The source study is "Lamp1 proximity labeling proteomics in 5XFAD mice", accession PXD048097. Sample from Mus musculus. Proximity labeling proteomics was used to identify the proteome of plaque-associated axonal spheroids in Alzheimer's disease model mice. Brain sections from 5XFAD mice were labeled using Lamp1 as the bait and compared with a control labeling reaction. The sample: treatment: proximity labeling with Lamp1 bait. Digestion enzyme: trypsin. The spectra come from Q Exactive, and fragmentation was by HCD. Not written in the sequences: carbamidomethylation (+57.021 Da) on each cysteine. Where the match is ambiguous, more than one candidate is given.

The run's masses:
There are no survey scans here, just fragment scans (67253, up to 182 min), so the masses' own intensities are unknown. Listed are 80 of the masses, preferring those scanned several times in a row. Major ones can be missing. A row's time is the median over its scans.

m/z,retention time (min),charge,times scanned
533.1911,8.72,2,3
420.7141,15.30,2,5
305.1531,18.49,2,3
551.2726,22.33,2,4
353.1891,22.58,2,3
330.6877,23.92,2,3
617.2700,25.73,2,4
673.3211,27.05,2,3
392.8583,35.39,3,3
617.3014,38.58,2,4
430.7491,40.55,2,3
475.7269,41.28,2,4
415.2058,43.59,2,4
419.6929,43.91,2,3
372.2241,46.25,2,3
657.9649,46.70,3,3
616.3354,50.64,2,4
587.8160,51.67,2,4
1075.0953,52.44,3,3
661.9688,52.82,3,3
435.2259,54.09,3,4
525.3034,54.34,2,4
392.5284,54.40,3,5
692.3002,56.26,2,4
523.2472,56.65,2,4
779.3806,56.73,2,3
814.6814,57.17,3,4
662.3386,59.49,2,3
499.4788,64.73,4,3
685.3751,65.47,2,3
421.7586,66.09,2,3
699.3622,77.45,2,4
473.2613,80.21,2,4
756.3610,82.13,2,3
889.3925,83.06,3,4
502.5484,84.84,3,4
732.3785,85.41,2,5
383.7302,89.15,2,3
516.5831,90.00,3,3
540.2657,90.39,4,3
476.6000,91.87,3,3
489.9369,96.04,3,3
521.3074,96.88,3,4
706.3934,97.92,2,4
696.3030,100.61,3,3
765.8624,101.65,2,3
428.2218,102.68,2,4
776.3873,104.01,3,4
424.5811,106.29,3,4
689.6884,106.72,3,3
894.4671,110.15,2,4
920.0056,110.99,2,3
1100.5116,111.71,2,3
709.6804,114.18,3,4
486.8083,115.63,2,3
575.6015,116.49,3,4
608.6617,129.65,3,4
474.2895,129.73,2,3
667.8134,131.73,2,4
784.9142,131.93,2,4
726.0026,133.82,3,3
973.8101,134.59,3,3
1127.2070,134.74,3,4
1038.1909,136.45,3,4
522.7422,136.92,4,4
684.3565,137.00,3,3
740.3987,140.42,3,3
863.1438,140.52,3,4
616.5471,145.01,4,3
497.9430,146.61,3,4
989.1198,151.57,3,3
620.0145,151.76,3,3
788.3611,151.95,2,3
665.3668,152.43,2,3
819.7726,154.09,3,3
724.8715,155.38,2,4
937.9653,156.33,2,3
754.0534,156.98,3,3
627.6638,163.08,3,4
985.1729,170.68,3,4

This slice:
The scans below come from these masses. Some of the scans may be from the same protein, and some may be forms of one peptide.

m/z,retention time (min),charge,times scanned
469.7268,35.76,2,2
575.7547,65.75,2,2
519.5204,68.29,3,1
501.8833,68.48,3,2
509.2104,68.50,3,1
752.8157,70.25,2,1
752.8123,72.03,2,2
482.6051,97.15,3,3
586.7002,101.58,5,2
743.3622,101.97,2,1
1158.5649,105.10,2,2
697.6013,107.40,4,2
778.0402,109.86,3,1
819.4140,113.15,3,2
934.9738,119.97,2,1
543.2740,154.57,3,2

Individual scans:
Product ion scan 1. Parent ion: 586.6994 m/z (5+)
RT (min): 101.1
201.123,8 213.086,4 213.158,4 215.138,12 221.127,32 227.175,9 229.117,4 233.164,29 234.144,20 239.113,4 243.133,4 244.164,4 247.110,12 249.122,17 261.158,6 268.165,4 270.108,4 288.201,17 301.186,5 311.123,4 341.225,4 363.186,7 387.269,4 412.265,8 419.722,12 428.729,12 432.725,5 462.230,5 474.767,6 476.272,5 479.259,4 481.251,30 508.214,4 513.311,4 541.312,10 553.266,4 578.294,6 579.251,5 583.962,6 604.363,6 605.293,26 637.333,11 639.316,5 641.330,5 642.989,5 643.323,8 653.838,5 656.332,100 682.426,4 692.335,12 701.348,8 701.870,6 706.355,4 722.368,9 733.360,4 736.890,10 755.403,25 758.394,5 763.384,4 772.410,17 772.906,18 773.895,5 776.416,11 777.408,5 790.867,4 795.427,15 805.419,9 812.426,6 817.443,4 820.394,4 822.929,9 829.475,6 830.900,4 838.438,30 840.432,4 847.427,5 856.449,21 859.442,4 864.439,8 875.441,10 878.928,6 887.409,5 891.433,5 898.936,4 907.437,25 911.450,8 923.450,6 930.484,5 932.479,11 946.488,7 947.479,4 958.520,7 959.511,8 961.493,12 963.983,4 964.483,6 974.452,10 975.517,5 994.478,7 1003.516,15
Shortlist:
* RLAAEDVTFIGPDTHAIQAM[Oxidation]GDKIESK | 99%
Protein: Propionyl-CoA carboxylase alpha chain, mitochondrial (Pcca, Q91ZA3)
Matched peaks: 234.144 is y2 +SK, 363.186 is y3 +E, 476.272 is y4 +I, 604.363 is y5 +K, 776.416 is y7 +GD, 923.450 is y8 +M[Oxidation], 462.230 is y8++, 994.478 is y9 +A, 653.838 is y12++ +AIQ, 722.368 is y13++ +H, 878.928 is y16++ +PDT, 907.437 is y17++ +G, 605.293 is y17+++, 963.983 is y18++ +I, 642.989 is y18+++, 341.225 is b3 +RLA, 412.265 is b4 +A, 541.312 is b5 +E, 656.332 is b6 +D, 755.403 is b7 +V, 856.449 is b8 +T, 428.729 is b8++, 1003.516 is b9 +F, 758.394 is y7-H2O, 930.484 is y9-CH4SO, 553.266 is y10-NH3++, 875.441 is y17-CH4SO++, 898.936 is y17-NH3++, 639.316 is b6-NH3, 838.438 is b8-H2O, 419.722 is b8-H2O++, 513.311 is a5, 975.517 is a9, 201.123 is VT internal, 213.086 is PD internal, 215.138 is IE-CO internal, 221.127 is TF-CO internal, 233.164 is FI-CO internal, 239.113 is TH internal, 243.133 is IE internal, 249.122 is TF internal, 261.158 is FI internal, 268.165 is IGP internal, 270.108 is GPD internal, 643.323 is y18+++ isotope, 964.483 is y18++ isotope

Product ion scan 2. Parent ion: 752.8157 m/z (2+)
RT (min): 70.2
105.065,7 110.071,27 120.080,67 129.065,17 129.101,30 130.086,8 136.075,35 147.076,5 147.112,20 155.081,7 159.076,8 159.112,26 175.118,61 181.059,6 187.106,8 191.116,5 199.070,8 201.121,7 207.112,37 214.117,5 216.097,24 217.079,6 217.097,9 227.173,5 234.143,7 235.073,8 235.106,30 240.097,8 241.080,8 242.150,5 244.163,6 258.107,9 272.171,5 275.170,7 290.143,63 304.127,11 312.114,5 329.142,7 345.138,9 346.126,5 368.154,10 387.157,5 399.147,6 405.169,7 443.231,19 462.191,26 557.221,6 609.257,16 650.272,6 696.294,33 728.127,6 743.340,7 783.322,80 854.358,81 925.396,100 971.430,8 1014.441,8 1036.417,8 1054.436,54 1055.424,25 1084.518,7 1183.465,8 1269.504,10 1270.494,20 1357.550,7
Shortlist:
* FSSQ[Deamidated]EAASSFGDDR | 85%
* FSSQEAASSFGDDR picked at isotope +1 | 10%
Protein: Propionyl-CoA carboxylase alpha chain, mitochondrial (Pcca, Q91ZA3)
Matched peaks, taking the likeliest candidate: 175.118 is y1 +R, 290.143 is y2 +D, 405.169 is y3 +D, 462.191 is y4 +G, 609.257 is y5 +F, 696.294 is y6 +S, 783.322 is y7 +S, 854.358 is y8 +A, 925.396 is y9 +A, 1054.436 is y10 +E, 1183.465 is y11 +Q[Deamidated], 1357.550 is y13 +SS, 235.106 is b2 +FS, 387.157 is y3-H2O, 1036.417 is y10-H2O, 217.097 is b2-H2O, 304.127 is b3-H2O, 207.112 is a2, 159.076 is AS internal, 199.070 is SQ[Deamidated]-H2O internal, 217.079 is SQ[Deamidated] internal, 120.080 is immonium F

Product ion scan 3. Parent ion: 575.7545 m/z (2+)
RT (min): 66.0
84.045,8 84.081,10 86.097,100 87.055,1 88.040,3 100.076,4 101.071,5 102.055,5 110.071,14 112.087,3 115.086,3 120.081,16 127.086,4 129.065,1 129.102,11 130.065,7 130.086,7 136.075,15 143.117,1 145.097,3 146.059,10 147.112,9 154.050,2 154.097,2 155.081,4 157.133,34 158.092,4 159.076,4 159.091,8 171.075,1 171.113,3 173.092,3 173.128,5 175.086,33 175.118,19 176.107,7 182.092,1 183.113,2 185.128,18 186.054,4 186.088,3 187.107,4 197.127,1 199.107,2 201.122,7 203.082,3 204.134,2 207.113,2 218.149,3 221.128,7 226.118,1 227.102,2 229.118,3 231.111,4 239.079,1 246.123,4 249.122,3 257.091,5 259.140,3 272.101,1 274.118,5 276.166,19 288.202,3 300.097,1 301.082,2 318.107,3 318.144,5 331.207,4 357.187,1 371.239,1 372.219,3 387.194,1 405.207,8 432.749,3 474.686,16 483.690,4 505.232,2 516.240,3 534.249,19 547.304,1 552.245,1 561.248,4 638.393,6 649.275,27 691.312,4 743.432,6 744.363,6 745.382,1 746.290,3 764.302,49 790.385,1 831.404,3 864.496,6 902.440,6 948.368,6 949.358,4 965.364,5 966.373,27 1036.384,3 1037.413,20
Shortlist:
* IAW[Oxidation]DDEETR | 90%
Protein: Propionyl-CoA carboxylase alpha chain, mitochondrial (Pcca, Q91ZA3)
Matched peaks: 175.118 is y1 +R, 276.166 is y2 +T, 405.207 is y3 +E, 534.249 is y4 +E, 649.275 is y5 +D, 764.302 is y6 +D, 966.373 is y7 +W[Oxidation], 483.690 is y7++, 1037.413 is y8 +A, 185.128 is b2 +IA, 746.290 is b6, 158.092 is y1-NH3, 259.140 is y2-NH3, 387.194 is y3-H2O, 516.240 is y4-H2O, 948.368 is y7-H2O, 474.686 is y7-H2O++, 157.133 is a2, 246.123 is AW[Oxidation]-CO internal, 274.118 is AW[Oxidation] internal, 318.107 is W[Oxidation]D internal, 84.045 is immonium E-H2O, 86.097 is immonium L/I, 88.040 is immonium D, 102.055 is immonium E, 112.087 is immonium R-NH3, 159.091 is immonium W

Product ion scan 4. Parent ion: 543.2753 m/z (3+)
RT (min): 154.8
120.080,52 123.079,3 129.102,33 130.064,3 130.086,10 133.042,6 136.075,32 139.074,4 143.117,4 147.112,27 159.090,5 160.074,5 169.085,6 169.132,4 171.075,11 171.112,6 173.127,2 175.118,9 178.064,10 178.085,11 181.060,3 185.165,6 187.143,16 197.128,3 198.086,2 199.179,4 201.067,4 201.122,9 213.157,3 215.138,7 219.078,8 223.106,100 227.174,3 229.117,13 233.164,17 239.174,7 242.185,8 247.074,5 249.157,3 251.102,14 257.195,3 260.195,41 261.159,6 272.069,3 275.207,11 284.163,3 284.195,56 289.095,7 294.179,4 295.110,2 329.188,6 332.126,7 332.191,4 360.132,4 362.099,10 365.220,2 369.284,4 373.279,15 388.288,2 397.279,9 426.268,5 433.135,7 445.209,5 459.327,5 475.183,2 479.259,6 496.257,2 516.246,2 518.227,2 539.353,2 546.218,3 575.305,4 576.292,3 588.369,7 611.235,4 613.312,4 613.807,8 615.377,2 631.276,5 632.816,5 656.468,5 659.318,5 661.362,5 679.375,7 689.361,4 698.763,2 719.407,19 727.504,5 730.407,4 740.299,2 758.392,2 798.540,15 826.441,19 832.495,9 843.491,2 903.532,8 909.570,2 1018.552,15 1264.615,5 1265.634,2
Shortlist:
* SYLN[Deamidated]MDAIMEAIKK | 99%
Protein: Propionyl-CoA carboxylase alpha chain, mitochondrial (Pcca, Q91ZA3)
Matched peaks: 147.112 is y1 +K, 275.207 is y2 +K, 388.288 is y3 +I, 459.327 is y4 +A, 588.369 is y5 +E, 719.407 is y6 +M, 832.495 is y7 +I, 903.532 is y8 +A, 1018.552 is y9 +D, 575.305 is y10++ +M, 1264.615 is y11 +N[Deamidated], 632.816 is y11++, 689.361 is y12++ +L, 251.102 is b2 +SY, 129.102 is y1-H2O, 130.086 is y1-NH3, 257.195 is y2-H2O, 223.106 is a2, 332.126 is MEA internal, 362.099 is N[Deamidated]MD internal, 433.135 is N[Deamidated]MDA internal, 445.209 is AIME internal, 475.183 is LN[Deamidated]MD internal, 136.075 is immonium Y

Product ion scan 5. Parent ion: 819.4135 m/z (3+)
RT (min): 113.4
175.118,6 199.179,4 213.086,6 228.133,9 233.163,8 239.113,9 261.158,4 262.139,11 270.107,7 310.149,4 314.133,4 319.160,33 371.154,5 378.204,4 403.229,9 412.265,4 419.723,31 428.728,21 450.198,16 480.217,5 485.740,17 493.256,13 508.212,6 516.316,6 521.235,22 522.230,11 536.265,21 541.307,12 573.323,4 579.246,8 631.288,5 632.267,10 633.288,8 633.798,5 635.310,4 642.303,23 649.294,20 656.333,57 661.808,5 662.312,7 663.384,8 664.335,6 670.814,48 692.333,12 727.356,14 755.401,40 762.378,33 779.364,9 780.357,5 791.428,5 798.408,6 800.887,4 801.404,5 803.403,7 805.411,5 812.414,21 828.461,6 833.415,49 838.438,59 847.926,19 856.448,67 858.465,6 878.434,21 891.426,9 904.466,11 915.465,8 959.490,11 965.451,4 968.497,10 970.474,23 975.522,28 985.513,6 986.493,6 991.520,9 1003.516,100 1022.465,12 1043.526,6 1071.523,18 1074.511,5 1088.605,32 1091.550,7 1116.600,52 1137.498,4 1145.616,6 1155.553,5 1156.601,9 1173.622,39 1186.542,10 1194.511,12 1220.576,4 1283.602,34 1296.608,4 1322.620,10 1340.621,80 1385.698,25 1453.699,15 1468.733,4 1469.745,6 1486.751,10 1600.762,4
Against scan 1, the neutral mass is about 473.24 Da lighter. Recurring here: scan 1's b4, b5, b6, b7, b8, b8++ and b9. Moved by the same mass, divided by the ion's charge: scan 1's y8 to 450.198 (y4 here), y9 to 521.235 (y5 here), y13++ to 485.740 (y9++ here), y16++ to 642.303 (y12++ here), y17++ to 670.814 (y13++ here).
Shortlist:
* RLAAEDVTFIGPDTHAIQAMGDK | 99%
Protein: Propionyl-CoA carboxylase alpha chain, mitochondrial (Pcca, Q91ZA3)
Matched peaks: 262.139 is y2 +DK, 319.160 is y3 +G, 450.198 is y4 +M, 521.235 is y5 +A, 649.294 is y6 +Q, 762.378 is y7 +I, 833.415 is y8 +A, 970.474 is y9 +H, 485.740 is y9++, 1071.523 is y10 +T, 536.265 is y10++, 1186.542 is y11 +D, 1283.602 is y12 +P, 642.303 is y12++, 1340.621 is y13 +G, 670.814 is y13++, 1453.699 is y14 +I, 727.356 is y14++, 1600.762 is y15 +F, 800.887 is y15++, 412.265 is b4, 541.307 is b5 +E, 656.333 is b6 +D, 755.401 is b7 +V, 378.204 is b7++, 856.448 is b8 +T, 428.728 is b8++, 1003.516 is b9 +F, 1116.600 is b10 +I, 1173.622 is b11 +G, 1385.698 is b13 +PD, 1486.751 is b14 +T, 847.926 is b16++ +HA, 904.466 is b17++ +I, 968.497 is b18++ +Q, 1155.553 is b22++, 631.288 is y6-H2O, 632.267 is y6-NH3, 1322.620 is y13-H2O, 661.808 is y13-H2O++, 838.438 is b8-H2O, 419.723 is b8-H2O++, 985.513 is b9-H2O, 986.493 is b9-NH3, 493.256 is b9-H2O++, 1156.601 is b11-NH3, 1468.733 is b14-H2O, 803.403 is b15-H2O++, 959.490 is b18-H2O++, 975.522 is a9, 1088.605 is a10, 213.086 is PD internal, 233.163 is FI-CO internal, 239.113 is TH internal, 261.158 is FI internal, 270.107 is GPD internal, 310.149 is THA internal, 314.133 is PDT internal, 371.154 is GPDT internal, 522.230 is PDTHA internal, 635.310 is PDTHAI internal, 662.312 is y13-H2O++ isotope, 1469.745 is b14-H2O isotope

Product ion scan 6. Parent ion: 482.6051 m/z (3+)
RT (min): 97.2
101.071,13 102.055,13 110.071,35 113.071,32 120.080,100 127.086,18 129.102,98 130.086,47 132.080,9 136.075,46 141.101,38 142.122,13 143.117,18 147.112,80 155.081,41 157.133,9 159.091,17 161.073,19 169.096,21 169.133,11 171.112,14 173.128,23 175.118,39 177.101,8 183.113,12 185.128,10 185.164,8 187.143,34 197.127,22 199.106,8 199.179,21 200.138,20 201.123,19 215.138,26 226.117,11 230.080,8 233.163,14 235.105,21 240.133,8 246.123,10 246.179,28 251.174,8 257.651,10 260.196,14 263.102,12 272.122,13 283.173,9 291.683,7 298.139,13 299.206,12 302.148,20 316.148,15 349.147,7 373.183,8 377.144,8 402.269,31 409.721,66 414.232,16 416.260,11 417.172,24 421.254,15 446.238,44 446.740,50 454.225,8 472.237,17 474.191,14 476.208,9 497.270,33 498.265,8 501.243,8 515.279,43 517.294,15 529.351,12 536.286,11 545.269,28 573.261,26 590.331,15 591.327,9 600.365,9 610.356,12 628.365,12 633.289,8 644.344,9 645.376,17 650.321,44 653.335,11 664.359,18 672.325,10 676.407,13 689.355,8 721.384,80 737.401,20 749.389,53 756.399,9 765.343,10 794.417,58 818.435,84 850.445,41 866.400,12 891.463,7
Shortlist:
* AKVN[Deamidated]TIPGFDGVVK | 99%
Protein: Propionyl-CoA carboxylase alpha chain, mitochondrial (Pcca, Q91ZA3)
Matched peaks: 147.112 is y1 +K, 246.179 is y2 +V, 173.128 is y3++ +V, 402.269 is y4 +G, 517.294 is y5 +D, 664.359 is y6 +F, 721.384 is y7 +G, 818.435 is y8 +P, 409.721 is y8++, 200.138 is b2 +AK, 299.206 is b3 +V, 414.232 is b4 +N[Deamidated], 515.279 is b5 +T, 628.365 is b6 +I, 129.102 is y1-H2O, 130.086 is y1-NH3, 183.113 is b2-NH3, 141.101 is b3-H2O++, 199.106 is b4-NH3++, 497.270 is b5-H2O, 610.356 is b6-H2O, 600.365 is a6, 272.122 is DGV internal, 298.139 is VN[Deamidated]T-H2O internal, 302.148 is PGF internal, 316.148 is VN[Deamidated]T internal, 377.144 is GFDG internal, 417.172 is PGFD internal, 573.261 is PGFDGV internal, 120.080 is immonium F

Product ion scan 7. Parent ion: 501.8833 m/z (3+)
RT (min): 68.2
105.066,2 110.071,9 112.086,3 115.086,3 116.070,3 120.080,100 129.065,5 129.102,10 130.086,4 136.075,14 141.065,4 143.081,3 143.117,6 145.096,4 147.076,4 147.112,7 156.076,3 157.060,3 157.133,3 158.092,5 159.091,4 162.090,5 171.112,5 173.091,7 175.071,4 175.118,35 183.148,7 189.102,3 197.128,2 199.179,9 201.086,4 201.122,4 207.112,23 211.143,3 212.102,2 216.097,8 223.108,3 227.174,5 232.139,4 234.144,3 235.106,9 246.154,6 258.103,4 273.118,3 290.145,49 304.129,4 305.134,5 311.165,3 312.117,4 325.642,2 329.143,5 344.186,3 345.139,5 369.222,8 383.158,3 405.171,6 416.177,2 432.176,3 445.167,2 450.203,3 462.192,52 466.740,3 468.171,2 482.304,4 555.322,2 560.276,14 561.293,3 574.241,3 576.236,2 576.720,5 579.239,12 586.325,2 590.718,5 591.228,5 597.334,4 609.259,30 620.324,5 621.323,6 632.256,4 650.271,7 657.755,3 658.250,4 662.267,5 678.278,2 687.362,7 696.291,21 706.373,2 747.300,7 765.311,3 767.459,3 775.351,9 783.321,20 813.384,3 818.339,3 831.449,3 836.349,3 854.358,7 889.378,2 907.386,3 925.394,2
Against scan 2, the neutral mass is about 0.99 Da lighter. Shared peaks include scan 2's y2, y3, y4, y5, y6, y7, y8 and y9.
Shortlist:
* FSSQEAASSFGDDR | 99%
Protein: Propionyl-CoA carboxylase alpha chain, mitochondrial (Pcca, Q91ZA3)
Matched peaks: 175.118 is y1 +R, 290.145 is y2 +D, 405.171 is y3 +D, 462.192 is y4 +G, 609.259 is y5 +F, 305.134 is y5++, 696.291 is y6 +S, 783.321 is y7 +S, 854.358 is y8 +A, 925.394 is y9 +A, 235.106 is b2 +FS, 579.239 is b5 +SQE, 650.271 is b6 +A, 158.092 is y1-NH3, 273.118 is y2-NH3, 445.167 is y4-NH3, 678.278 is y6-H2O, 765.311 is y7-H2O, 383.158 is y7-H2O++, 836.349 is y8-H2O, 907.386 is y9-H2O, 304.129 is b3-H2O, 207.112 is a2, 115.086 is AA-CO internal, 143.081 is AA internal, 147.076 is SS-CO internal, 157.060 is SS-H2O internal, 173.091 is EA-CO internal, 175.071 is SS internal, 201.086 is EA internal, 216.097 is SQ internal, 329.143 is QEA internal, 345.139 is SQE internal, 416.177 is SQEA internal, 112.086 is immonium R-NH3, 120.080 is immonium F

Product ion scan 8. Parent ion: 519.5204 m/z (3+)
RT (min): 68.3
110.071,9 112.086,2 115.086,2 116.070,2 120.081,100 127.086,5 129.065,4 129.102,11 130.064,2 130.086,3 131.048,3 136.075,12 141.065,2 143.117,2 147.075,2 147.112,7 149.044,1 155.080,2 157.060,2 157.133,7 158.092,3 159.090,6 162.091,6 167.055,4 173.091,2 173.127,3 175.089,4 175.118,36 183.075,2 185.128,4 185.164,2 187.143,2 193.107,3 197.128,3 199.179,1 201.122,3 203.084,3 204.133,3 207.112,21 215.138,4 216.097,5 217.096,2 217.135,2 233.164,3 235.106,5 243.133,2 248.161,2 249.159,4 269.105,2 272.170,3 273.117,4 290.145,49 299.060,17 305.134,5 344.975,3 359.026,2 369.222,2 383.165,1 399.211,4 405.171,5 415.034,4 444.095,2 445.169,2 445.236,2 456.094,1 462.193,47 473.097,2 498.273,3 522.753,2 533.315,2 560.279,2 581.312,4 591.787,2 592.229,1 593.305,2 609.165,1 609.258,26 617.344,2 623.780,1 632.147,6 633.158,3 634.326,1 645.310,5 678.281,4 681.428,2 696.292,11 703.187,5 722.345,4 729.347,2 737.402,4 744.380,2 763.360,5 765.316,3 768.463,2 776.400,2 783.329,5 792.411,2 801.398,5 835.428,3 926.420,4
Against scan 7, the neutral mass is about 52.91 Da heavier. Shared peaks include that scan's y1, y2, y3, y4, y5, y5++, y6 and y7. Moved by the same mass: scan 7's b5 to 632.147, b6 to 703.187.
Shortlist:
* FSSQEAASSFGDDR with an iron(III) ion in place of three protons (+52.911 Da) (unlocalised) | 90%
Protein: Propionyl-CoA carboxylase alpha chain, mitochondrial (Pcca, Q91ZA3)
Matched peaks: 175.118 is y1 +R, 290.145 is y2 +D, 405.171 is y3 +D, 462.193 is y4 +G, 609.258 is y5 +F, 305.134 is y5++, 696.292 is y6 +S, 783.329 is y7 +S, 235.106 is b2 +FS, 632.147 is b5 +SQE[Cation:Fe], 703.187 is b6 +A, 158.092 is y1-NH3, 273.117 is y2-NH3, 445.169 is y4-NH3, 592.229 is y5-NH3, 678.281 is y6-H2O, 765.316 is y7-H2O, 383.165 is y7-H2O++, 217.096 is b2-H2O, 207.112 is a2, 216.097 is SQ internal, 112.086 is immonium R-NH3, 120.081 is immonium F

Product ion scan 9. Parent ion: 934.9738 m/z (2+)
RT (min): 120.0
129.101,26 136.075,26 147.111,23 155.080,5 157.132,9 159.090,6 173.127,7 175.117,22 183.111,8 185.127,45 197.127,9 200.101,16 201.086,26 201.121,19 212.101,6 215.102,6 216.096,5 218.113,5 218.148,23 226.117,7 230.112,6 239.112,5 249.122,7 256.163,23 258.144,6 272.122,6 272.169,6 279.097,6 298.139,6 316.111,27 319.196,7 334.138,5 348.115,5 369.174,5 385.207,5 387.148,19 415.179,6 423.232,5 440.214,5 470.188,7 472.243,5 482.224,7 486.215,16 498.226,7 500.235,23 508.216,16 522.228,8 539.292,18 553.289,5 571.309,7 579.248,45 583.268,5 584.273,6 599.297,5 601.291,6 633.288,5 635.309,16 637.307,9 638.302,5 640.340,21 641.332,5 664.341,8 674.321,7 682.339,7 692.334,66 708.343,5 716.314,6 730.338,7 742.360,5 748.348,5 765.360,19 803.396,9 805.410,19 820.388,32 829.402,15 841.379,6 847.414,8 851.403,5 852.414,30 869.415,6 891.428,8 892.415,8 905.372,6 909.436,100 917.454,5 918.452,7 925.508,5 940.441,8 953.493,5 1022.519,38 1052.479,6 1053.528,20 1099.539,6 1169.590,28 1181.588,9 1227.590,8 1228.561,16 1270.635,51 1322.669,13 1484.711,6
Shortlist:
* LAAEDVTFIGPDTHAIQA | 99%
Protein: Propionyl-CoA carboxylase alpha chain, mitochondrial (Pcca, Q91ZA3)
Matched peaks: 218.113 is y2 +QA, 539.292 is y5 +HAI, 640.340 is y6 +T, 852.414 is y8 +PD, 909.436 is y9 +G, 1022.519 is y10 +I, 1169.590 is y11 +F, 1270.635 is y12 +T, 1484.711 is y14 +DV, 185.127 is b2 +LA, 256.163 is b3 +A, 385.207 is b4 +E, 500.235 is b5 +D, 599.297 is b6 +V, 847.414 is b8 +TF, 200.101 is y2-H2O, 201.086 is y2-NH3, 891.428 is y9-H2O, 892.415 is y9-NH3, 869.415 is y17-H2O++, 482.224 is b5-H2O, 682.339 is b7-H2O, 829.402 is b8-H2O, 157.132 is a2, 571.309 is a6, 272.122 is AAE internal, 316.111 is AED internal, 387.148 is AAED internal, 415.179 is AEDV internal, 423.232 is THAI internal, 522.228 is PDTHA internal, 635.309 is PDTHAI internal

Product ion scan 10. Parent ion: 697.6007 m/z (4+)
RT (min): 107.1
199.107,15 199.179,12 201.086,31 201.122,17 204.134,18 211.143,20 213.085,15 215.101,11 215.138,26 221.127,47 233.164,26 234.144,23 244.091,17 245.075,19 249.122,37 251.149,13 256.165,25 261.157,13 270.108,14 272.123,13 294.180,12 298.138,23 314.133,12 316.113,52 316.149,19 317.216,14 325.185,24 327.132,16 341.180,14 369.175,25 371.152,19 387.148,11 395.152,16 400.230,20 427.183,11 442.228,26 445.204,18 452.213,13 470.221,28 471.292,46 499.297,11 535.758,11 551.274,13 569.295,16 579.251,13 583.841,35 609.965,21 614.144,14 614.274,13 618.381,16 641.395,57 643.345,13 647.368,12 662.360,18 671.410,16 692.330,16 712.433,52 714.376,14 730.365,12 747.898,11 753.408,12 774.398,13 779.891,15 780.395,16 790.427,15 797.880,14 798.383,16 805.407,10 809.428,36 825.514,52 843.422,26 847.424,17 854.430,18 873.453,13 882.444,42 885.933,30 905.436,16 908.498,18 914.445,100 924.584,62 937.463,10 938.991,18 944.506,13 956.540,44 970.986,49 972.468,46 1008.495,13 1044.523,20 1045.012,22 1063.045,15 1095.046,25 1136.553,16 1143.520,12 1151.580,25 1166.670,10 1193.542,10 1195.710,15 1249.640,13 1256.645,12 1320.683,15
Against scan 9, the neutral mass is about 918.44 Da heavier. Recurring here: that scan's b3 and b8. Shifted by that mass: scan 9's y2 to 1136.553 (y10 here).
Shortlist:
* LAAEDVTFIGPDTHAIQAM[Oxidation]GDK[Methyl]IESK | 70%
* LAAEDVTFIGPDTHAIQAM[Oxidation]GDKIE[Methyl]SK | 15%
* something unlisted | 15%
Protein: Propionyl-CoA carboxylase alpha chain, mitochondrial (Pcca, Q91ZA3)
Matched peaks, taking the likeliest candidate: 234.144 is y2 +SK, 618.381 is y5 +K[Methyl]IE, 790.427 is y7 +GD, 937.463 is y8 +M[Oxidation], 1008.495 is y9 +A, 1136.553 is y10 +Q, 1249.640 is y11 +I, 1320.683 is y12 +A, 779.891 is y14++ +TH, 885.933 is y16++ +PD, 914.445 is y17++ +G, 609.965 is y17+++, 970.986 is y18++ +I, 1044.523 is y19++ +F, 1095.046 is y20++ +T, 730.365 is y20+++, 256.165 is b3 +LAA, 847.424 is b8, 944.506 is y9-CH4SO, 747.898 is y14-CH4SO++, 882.444 is y17-CH4SO++, 905.436 is y17-H2O++, 938.991 is y18-CH4SO++, 1063.045 is y20-CH4SO++, 270.108 is GPD internal, 272.123 is AAE internal, 298.138 is DVT-H2O internal, 314.133 is PDT internal, 316.113 is AED internal, 316.149 is DVT internal, 371.152 is GPDT internal, 387.148 is AAED internal, 780.395 is y14++ isotope

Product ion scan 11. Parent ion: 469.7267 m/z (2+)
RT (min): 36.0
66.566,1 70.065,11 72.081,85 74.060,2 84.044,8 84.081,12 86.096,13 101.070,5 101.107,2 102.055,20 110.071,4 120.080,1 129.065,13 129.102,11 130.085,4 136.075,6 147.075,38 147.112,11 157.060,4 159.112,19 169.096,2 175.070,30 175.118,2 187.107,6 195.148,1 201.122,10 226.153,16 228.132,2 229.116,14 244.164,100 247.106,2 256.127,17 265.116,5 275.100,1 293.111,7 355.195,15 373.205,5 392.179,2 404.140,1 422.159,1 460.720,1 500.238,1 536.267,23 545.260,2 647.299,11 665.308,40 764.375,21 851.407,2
Shortlist:
* SSVEYEPK | 99%
Protein: Propionyl-CoA carboxylase alpha chain, mitochondrial (Pcca, Q91ZA3)
Matched peaks: 147.112 is y1 +K, 244.164 is y2 +P, 373.205 is y3 +E, 536.267 is y4 +Y, 665.308 is y5 +E, 764.375 is y6 +V, 851.407 is y7 +S, 175.070 is b2 +SS, 129.102 is y1-H2O, 130.085 is y1-NH3, 226.153 is y2-H2O, 355.195 is y3-H2O, 647.299 is y5-H2O, 157.060 is b2-H2O, 256.127 is b3-H2O, 147.075 is a2, 460.720 is parent-H2O++, 159.112 is SV-CO internal, 169.096 is SV-H2O internal, 187.107 is SV internal, 201.122 is VE-CO internal, 229.116 is VE internal, 265.116 is EY-CO internal, 275.100 is EY-H2O internal, 293.111 is EY internal, 392.179 is VEY internal, 70.065 is immonium P, 72.081 is immonium V, 84.044 is immonium E-H2O, 84.081 is immonium K-NH3, 101.107 is immonium K, 102.055 is immonium E, 136.075 is immonium Y

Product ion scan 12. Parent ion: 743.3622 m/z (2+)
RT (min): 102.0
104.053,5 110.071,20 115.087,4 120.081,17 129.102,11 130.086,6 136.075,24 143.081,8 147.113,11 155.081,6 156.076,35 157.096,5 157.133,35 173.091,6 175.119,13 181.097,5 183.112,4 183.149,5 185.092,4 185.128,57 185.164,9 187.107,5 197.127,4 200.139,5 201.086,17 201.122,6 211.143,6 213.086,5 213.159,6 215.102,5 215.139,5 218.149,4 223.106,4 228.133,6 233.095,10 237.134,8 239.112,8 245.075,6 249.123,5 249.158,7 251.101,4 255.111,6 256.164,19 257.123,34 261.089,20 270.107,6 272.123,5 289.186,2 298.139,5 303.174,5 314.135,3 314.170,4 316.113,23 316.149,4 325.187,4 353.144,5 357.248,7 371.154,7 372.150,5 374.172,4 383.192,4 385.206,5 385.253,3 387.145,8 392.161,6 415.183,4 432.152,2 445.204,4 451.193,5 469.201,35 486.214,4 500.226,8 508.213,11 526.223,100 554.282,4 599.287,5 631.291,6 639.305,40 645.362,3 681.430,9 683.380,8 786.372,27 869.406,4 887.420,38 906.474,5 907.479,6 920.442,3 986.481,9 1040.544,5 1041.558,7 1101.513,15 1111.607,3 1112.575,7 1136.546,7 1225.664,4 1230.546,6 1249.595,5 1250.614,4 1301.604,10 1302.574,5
Compared with scan 9, this peptide measures about 383.22 Da lighter. Recurring here: that scan's b2, b3 and b4. Shifted by that mass: scan 9's y6 to 257.123 (y2 here), y8 to 469.201 (y4 here), y9 to 526.223 (y5 here), y10 to 639.305 (y6 here), y11 to 786.372 (y7 here).
Shortlist:
* LAAEDVTFIGPDTH | 99%
Protein: Propionyl-CoA carboxylase alpha chain, mitochondrial (Pcca, Q91ZA3)
Matched peaks: 156.076 is y1 +H, 257.123 is y2 +T, 372.150 is y3 +D, 469.201 is y4 +P, 526.223 is y5 +G, 639.305 is y6 +I, 786.372 is y7 +F, 887.420 is y8 +T, 986.481 is y9 +V, 1101.513 is y10 +D, 1230.546 is y11 +E, 1301.604 is y12 +A, 185.128 is b2 +LA, 256.164 is b3 +A, 385.206 is b4 +E, 239.112 is y2-H2O, 451.193 is y4-H2O, 508.213 is y5-H2O, 869.406 is y8-H2O, 157.133 is a2, 115.087 is AA-CO internal, 143.081 is AA internal, 155.081 is GP internal, 173.091 is AE-CO internal, 183.112 is VT-H2O internal, 185.092 is PD-CO internal, 187.107 is DV-CO internal, 201.086 is AE internal, 201.122 is VT internal, 213.086 is PD internal, 215.102 is DV internal, 245.075 is ED internal, 249.123 is TF internal, 270.107 is GPD internal, 272.123 is AAE internal, 298.139 is DVT-H2O internal, 314.135 is PDT internal, 316.113 is AED internal, 316.149 is DVT internal, 371.154 is GPDT internal, 383.192 is IGPD internal, 415.183 is AEDV internal, 110.071 is immonium H, 120.081 is immonium F

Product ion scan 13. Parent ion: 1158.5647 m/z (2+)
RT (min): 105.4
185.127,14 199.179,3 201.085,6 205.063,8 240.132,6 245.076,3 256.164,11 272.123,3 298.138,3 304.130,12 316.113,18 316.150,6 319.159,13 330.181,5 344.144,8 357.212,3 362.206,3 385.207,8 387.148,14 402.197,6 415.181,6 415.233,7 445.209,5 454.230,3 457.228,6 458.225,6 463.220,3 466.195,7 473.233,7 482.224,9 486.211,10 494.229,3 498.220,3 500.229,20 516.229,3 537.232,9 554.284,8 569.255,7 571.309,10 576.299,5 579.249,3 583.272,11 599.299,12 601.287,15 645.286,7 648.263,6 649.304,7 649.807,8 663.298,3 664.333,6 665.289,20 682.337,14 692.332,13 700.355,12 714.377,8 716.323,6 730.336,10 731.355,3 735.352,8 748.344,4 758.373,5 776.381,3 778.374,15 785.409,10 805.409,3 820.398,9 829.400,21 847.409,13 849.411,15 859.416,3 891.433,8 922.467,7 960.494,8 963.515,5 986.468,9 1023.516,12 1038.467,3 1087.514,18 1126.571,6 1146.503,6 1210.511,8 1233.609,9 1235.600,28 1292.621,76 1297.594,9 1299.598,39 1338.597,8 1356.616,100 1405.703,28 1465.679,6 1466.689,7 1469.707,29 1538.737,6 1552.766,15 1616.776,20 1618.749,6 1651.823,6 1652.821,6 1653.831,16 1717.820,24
Relative to scan 9, this peptide measures about 447.18 Da heavier. Recurring here: scan 9's b2, b3, b4, b5, b6 and b8. Shifted by that mass: that scan's y2 to 665.289 (y6 here), y5 to 986.468 (y9 here), y6 to 1087.514 (y10 here), y8 to 1299.598 (y12 here), y9 to 1356.616 (y13 here).
Shortlist:
* LAAEDVTFIGPDTHAIQAM[Oxidation]GDK | 99%
Protein: Propionyl-CoA carboxylase alpha chain, mitochondrial (Pcca, Q91ZA3)
Matched peaks: 319.159 is y3 +GDK, 466.195 is y4 +M[Oxidation], 537.232 is y5 +A, 665.289 is y6 +Q, 778.374 is y7 +I, 849.411 is y8 +A, 986.468 is y9 +H, 1087.514 is y10 +T, 1299.598 is y12 +PD, 1356.616 is y13 +G, 1469.707 is y14 +I, 735.352 is y14++, 1616.776 is y15 +F, 1717.820 is y16 +T, 859.416 is y16++, 185.127 is b2 +LA, 256.164 is b3 +A, 385.207 is b4 +E, 500.229 is b5 +D, 599.299 is b6 +V, 700.355 is b7 +T, 847.409 is b8 +F, 960.494 is b9 +I, 1538.737 is b15, 1651.823 is b16 +I, 402.197 is y4-CH4SO, 473.233 is y5-CH4SO, 648.263 is y6-NH3, 714.377 is y7-CH4SO, 785.409 is y8-CH4SO, 922.467 is y9-CH4SO, 1023.516 is y10-CH4SO, 1235.600 is y12-CH4SO, 1292.621 is y13-CH4SO, 1338.597 is y13-H2O, 1405.703 is y14-CH4SO, 1552.766 is y15-CH4SO, 482.224 is b5-H2O, 682.337 is b7-H2O, 829.400 is b8-H2O, 357.212 is a4, 571.309 is a6, 201.085 is AE internal, 205.063 is M[Oxidation]G internal, 245.076 is ED internal, 272.123 is AAE internal, 298.138 is DVT-H2O internal, 316.113 is AED internal, 316.150 is DVT internal, 344.144 is EDV internal, 362.206 is TFI internal, 387.148 is AAED internal, 415.181 is AEDV internal, 415.233 is FIGP internal, 463.220 is DVTF internal, 1652.821 is b16 isotope

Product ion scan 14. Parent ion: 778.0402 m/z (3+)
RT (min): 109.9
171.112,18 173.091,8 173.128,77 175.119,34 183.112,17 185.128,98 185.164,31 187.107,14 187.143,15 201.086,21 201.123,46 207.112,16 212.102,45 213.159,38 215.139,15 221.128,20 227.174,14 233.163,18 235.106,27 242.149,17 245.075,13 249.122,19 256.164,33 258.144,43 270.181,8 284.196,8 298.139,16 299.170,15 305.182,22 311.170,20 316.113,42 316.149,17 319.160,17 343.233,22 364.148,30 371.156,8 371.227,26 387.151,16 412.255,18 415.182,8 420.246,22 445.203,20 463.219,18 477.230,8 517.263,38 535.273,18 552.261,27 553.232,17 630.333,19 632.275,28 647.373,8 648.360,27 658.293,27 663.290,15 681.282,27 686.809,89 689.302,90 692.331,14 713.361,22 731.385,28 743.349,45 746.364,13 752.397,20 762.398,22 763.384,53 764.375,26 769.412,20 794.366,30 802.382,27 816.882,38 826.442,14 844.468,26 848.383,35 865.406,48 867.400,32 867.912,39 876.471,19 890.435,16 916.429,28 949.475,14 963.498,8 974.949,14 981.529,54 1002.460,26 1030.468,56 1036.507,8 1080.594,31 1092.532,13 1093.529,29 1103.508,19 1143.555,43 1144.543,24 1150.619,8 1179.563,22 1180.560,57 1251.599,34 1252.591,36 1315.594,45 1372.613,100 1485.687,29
Compared with scan 13, this peptide measures about 15.98 Da heavier. The peaks in common include scan 13's b2, b3 and y3. Moved by the same mass: scan 13's y6 to 681.282, y7 to 794.366, y8 to 865.406, y9 to 1002.460, y10 to 1103.508.
Shortlist:
* LAAEDVTFIGPDTHAIQAM[Dioxidation]GDK | 90%
Protein: Propionyl-CoA carboxylase alpha chain, mitochondrial (Pcca, Q91ZA3)
Matched peaks: 319.160 is y3 +GDK, 553.232 is y5 +AM[Dioxidation], 681.282 is y6 +Q, 794.366 is y7 +I, 865.406 is y8 +A, 1002.460 is y9 +H, 1103.508 is y10 +T, 552.261 is y10++, 1315.594 is y12 +PD, 658.293 is y12++, 1372.613 is y13 +G, 686.809 is y13++, 1485.687 is y14 +I, 743.349 is y14++, 816.882 is y15++ +F, 867.400 is y16++ +T, 185.128 is b2 +LA, 256.164 is b3 +A, 890.435 is b17++, 848.383 is y8-NH3, 1030.468 is y19-NH3++, 298.139 is DVT-H2O internal, 316.113 is AED internal, 316.149 is DVT internal, 371.156 is GPDT internal, 387.151 is AAED internal, 415.182 is AEDV internal, 463.219 is DVTF internal

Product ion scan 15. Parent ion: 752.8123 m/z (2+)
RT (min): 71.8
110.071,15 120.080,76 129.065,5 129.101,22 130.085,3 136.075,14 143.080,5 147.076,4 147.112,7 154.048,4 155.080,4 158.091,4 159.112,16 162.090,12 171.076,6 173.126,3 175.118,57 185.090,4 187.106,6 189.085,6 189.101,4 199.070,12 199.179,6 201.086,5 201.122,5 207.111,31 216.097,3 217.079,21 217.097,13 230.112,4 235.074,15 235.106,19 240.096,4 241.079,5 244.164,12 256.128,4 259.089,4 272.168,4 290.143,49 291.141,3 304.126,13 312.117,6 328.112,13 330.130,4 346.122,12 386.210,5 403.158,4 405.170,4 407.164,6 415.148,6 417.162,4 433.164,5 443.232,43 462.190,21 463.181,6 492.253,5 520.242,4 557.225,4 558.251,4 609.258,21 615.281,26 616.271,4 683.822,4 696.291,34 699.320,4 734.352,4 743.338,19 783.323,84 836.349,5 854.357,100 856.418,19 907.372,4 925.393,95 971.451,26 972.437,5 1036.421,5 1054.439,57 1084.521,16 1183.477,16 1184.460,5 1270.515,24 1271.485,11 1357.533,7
The same precursor as scan 2, but 2 min later. The peaks in common include that scan's y5, y6, y7, y8, y9, y10, y11 and y13.
Shortlist:
* FSSQ[Deamidated]EAASSFGDDR | 99%
Protein: Propionyl-CoA carboxylase alpha chain, mitochondrial (Pcca, Q91ZA3)
Matched peaks: 175.118 is y1 +R, 290.143 is y2 +D, 405.170 is y3 +D, 462.190 is y4 +G, 609.258 is y5 +F, 696.291 is y6 +S, 783.323 is y7 +S, 854.357 is y8 +A, 925.393 is y9 +A, 1054.439 is y10 +E, 1183.477 is y11 +Q[Deamidated], 1270.515 is y12 +S, 1357.533 is y13 +S, 235.106 is b2 +FS, 158.091 is y1-NH3, 836.349 is y8-H2O, 1036.421 is y10-H2O, 217.097 is b2-H2O, 304.126 is b3-H2O, 433.164 is b4-H2O, 207.111 is a2, 143.080 is AA internal, 189.085 is SQ[Deamidated]-CO internal, 199.070 is SQ[Deamidated]-H2O internal, 201.086 is EA internal, 217.079 is SQ[Deamidated] internal, 230.112 is AAS internal, 241.079 is Q[Deamidated]E-H2O internal, 259.089 is Q[Deamidated]E internal, 312.117 is Q[Deamidated]EA-H2O internal, 328.112 is SQ[Deamidated]E-H2O internal, 330.130 is Q[Deamidated]EA internal, 346.122 is SQ[Deamidated]E internal, 120.080 is immonium F

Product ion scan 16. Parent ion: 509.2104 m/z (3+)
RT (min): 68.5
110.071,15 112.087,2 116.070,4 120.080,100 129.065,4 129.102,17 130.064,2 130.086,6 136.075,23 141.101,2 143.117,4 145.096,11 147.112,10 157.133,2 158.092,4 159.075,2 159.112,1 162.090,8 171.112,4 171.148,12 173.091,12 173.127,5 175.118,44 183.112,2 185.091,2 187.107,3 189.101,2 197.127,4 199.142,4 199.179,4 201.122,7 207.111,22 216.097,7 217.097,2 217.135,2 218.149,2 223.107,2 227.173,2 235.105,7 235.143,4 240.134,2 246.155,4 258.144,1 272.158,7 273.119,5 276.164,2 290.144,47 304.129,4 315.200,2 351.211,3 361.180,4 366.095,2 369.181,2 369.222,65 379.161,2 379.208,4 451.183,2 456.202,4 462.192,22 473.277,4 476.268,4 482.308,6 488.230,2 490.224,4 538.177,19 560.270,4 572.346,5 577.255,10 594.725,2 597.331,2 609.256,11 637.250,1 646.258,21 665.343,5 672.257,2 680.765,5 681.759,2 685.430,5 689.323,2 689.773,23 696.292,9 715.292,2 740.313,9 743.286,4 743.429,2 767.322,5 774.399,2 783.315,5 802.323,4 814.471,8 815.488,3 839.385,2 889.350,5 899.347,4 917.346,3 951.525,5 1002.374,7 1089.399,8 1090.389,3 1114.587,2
Against scan 7, this peptide measures about 21.98 Da heavier. The peaks in common include that scan's b2, y1, y2, y4, y5, y6 and y7. Moved by the same mass: scan 7's b6 to 672.257.
Shortlist:
* FSSQEAASSFGDDR and a sodium ion in place of a proton (+21.982 Da), position not fixed by the fragments | 90%
Protein: Propionyl-CoA carboxylase alpha chain, mitochondrial (Pcca, Q91ZA3)
Matched peaks: 175.118 is y1 +R, 290.144 is y2 +D, 462.192 is y4 +GD, 609.256 is y5 +F, 696.292 is y6 +S, 783.315 is y7 +S, 646.258 is y12++, 689.773 is y13++ +S, 235.105 is b2 +FS, 672.257 is b6, 743.286 is b7 +A, 917.346 is b9 +SS, 158.092 is y1-NH3, 273.119 is y2-NH3, 637.250 is y12-H2O++, 680.765 is y13-H2O++, 217.097 is b2-H2O, 304.129 is b3-H2O, 899.347 is b9-H2O, 207.111 is a2, 715.292 is a7, 159.075 is AS internal, 216.097 is SQ internal, 379.161 is SSFG internal, 112.087 is immonium R-NH3, 120.080 is immonium F

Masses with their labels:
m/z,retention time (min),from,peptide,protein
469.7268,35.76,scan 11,SSVEYEPK,Pcca
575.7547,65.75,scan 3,IAW[Oxidation]DDEETR,Pcca
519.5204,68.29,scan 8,FSSQEAASSFGDDR with an iron(III) ion in place of three protons (+52.911 Da); the site is not settled,Pcca
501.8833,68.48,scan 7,FSSQEAASSFGDDR,Pcca
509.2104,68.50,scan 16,"FSSQEAASSFGDDR plus a sodium ion in place of a proton (+21.982 Da), site not determined",Pcca
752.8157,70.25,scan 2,FSSQ[Deamidated]EAASSFGDDR,Pcca
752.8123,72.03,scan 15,FSSQ[Deamidated]EAASSFGDDR,Pcca
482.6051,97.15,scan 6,AKVN[Deamidated]TIPGFDGVVK,Pcca
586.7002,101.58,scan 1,RLAAEDVTFIGPDTHAIQAM[Oxidation]GDKIESK,Pcca
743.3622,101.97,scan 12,LAAEDVTFIGPDTH,Pcca
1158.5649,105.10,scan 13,LAAEDVTFIGPDTHAIQAM[Oxidation]GDK,Pcca
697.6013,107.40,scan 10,LAAEDVTFIGPDTHAIQAM[Oxidation]GDK[Methyl]IESK (site uncertain),Pcca
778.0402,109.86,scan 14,LAAEDVTFIGPDTHAIQAM[Dioxidation]GDK,Pcca
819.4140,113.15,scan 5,RLAAEDVTFIGPDTHAIQAMGDK,Pcca
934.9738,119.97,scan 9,LAAEDVTFIGPDTHAIQA,Pcca
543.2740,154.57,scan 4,SYLN[Deamidated]MDAIMEAIKK,Pcca

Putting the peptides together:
- Scans 1, 2, 3, 4, 5, 6, 7, 8, 9, 10, 11, 12, 13, 14, 15 and 16: 11 peptides of Propionyl-CoA carboxylase alpha chain, mitochondrial (Pcca, Q91ZA3). These scans cover residues 48-55, 116-129, 151-177, 183-196, 227-235 and 240-253 of its 724 residues.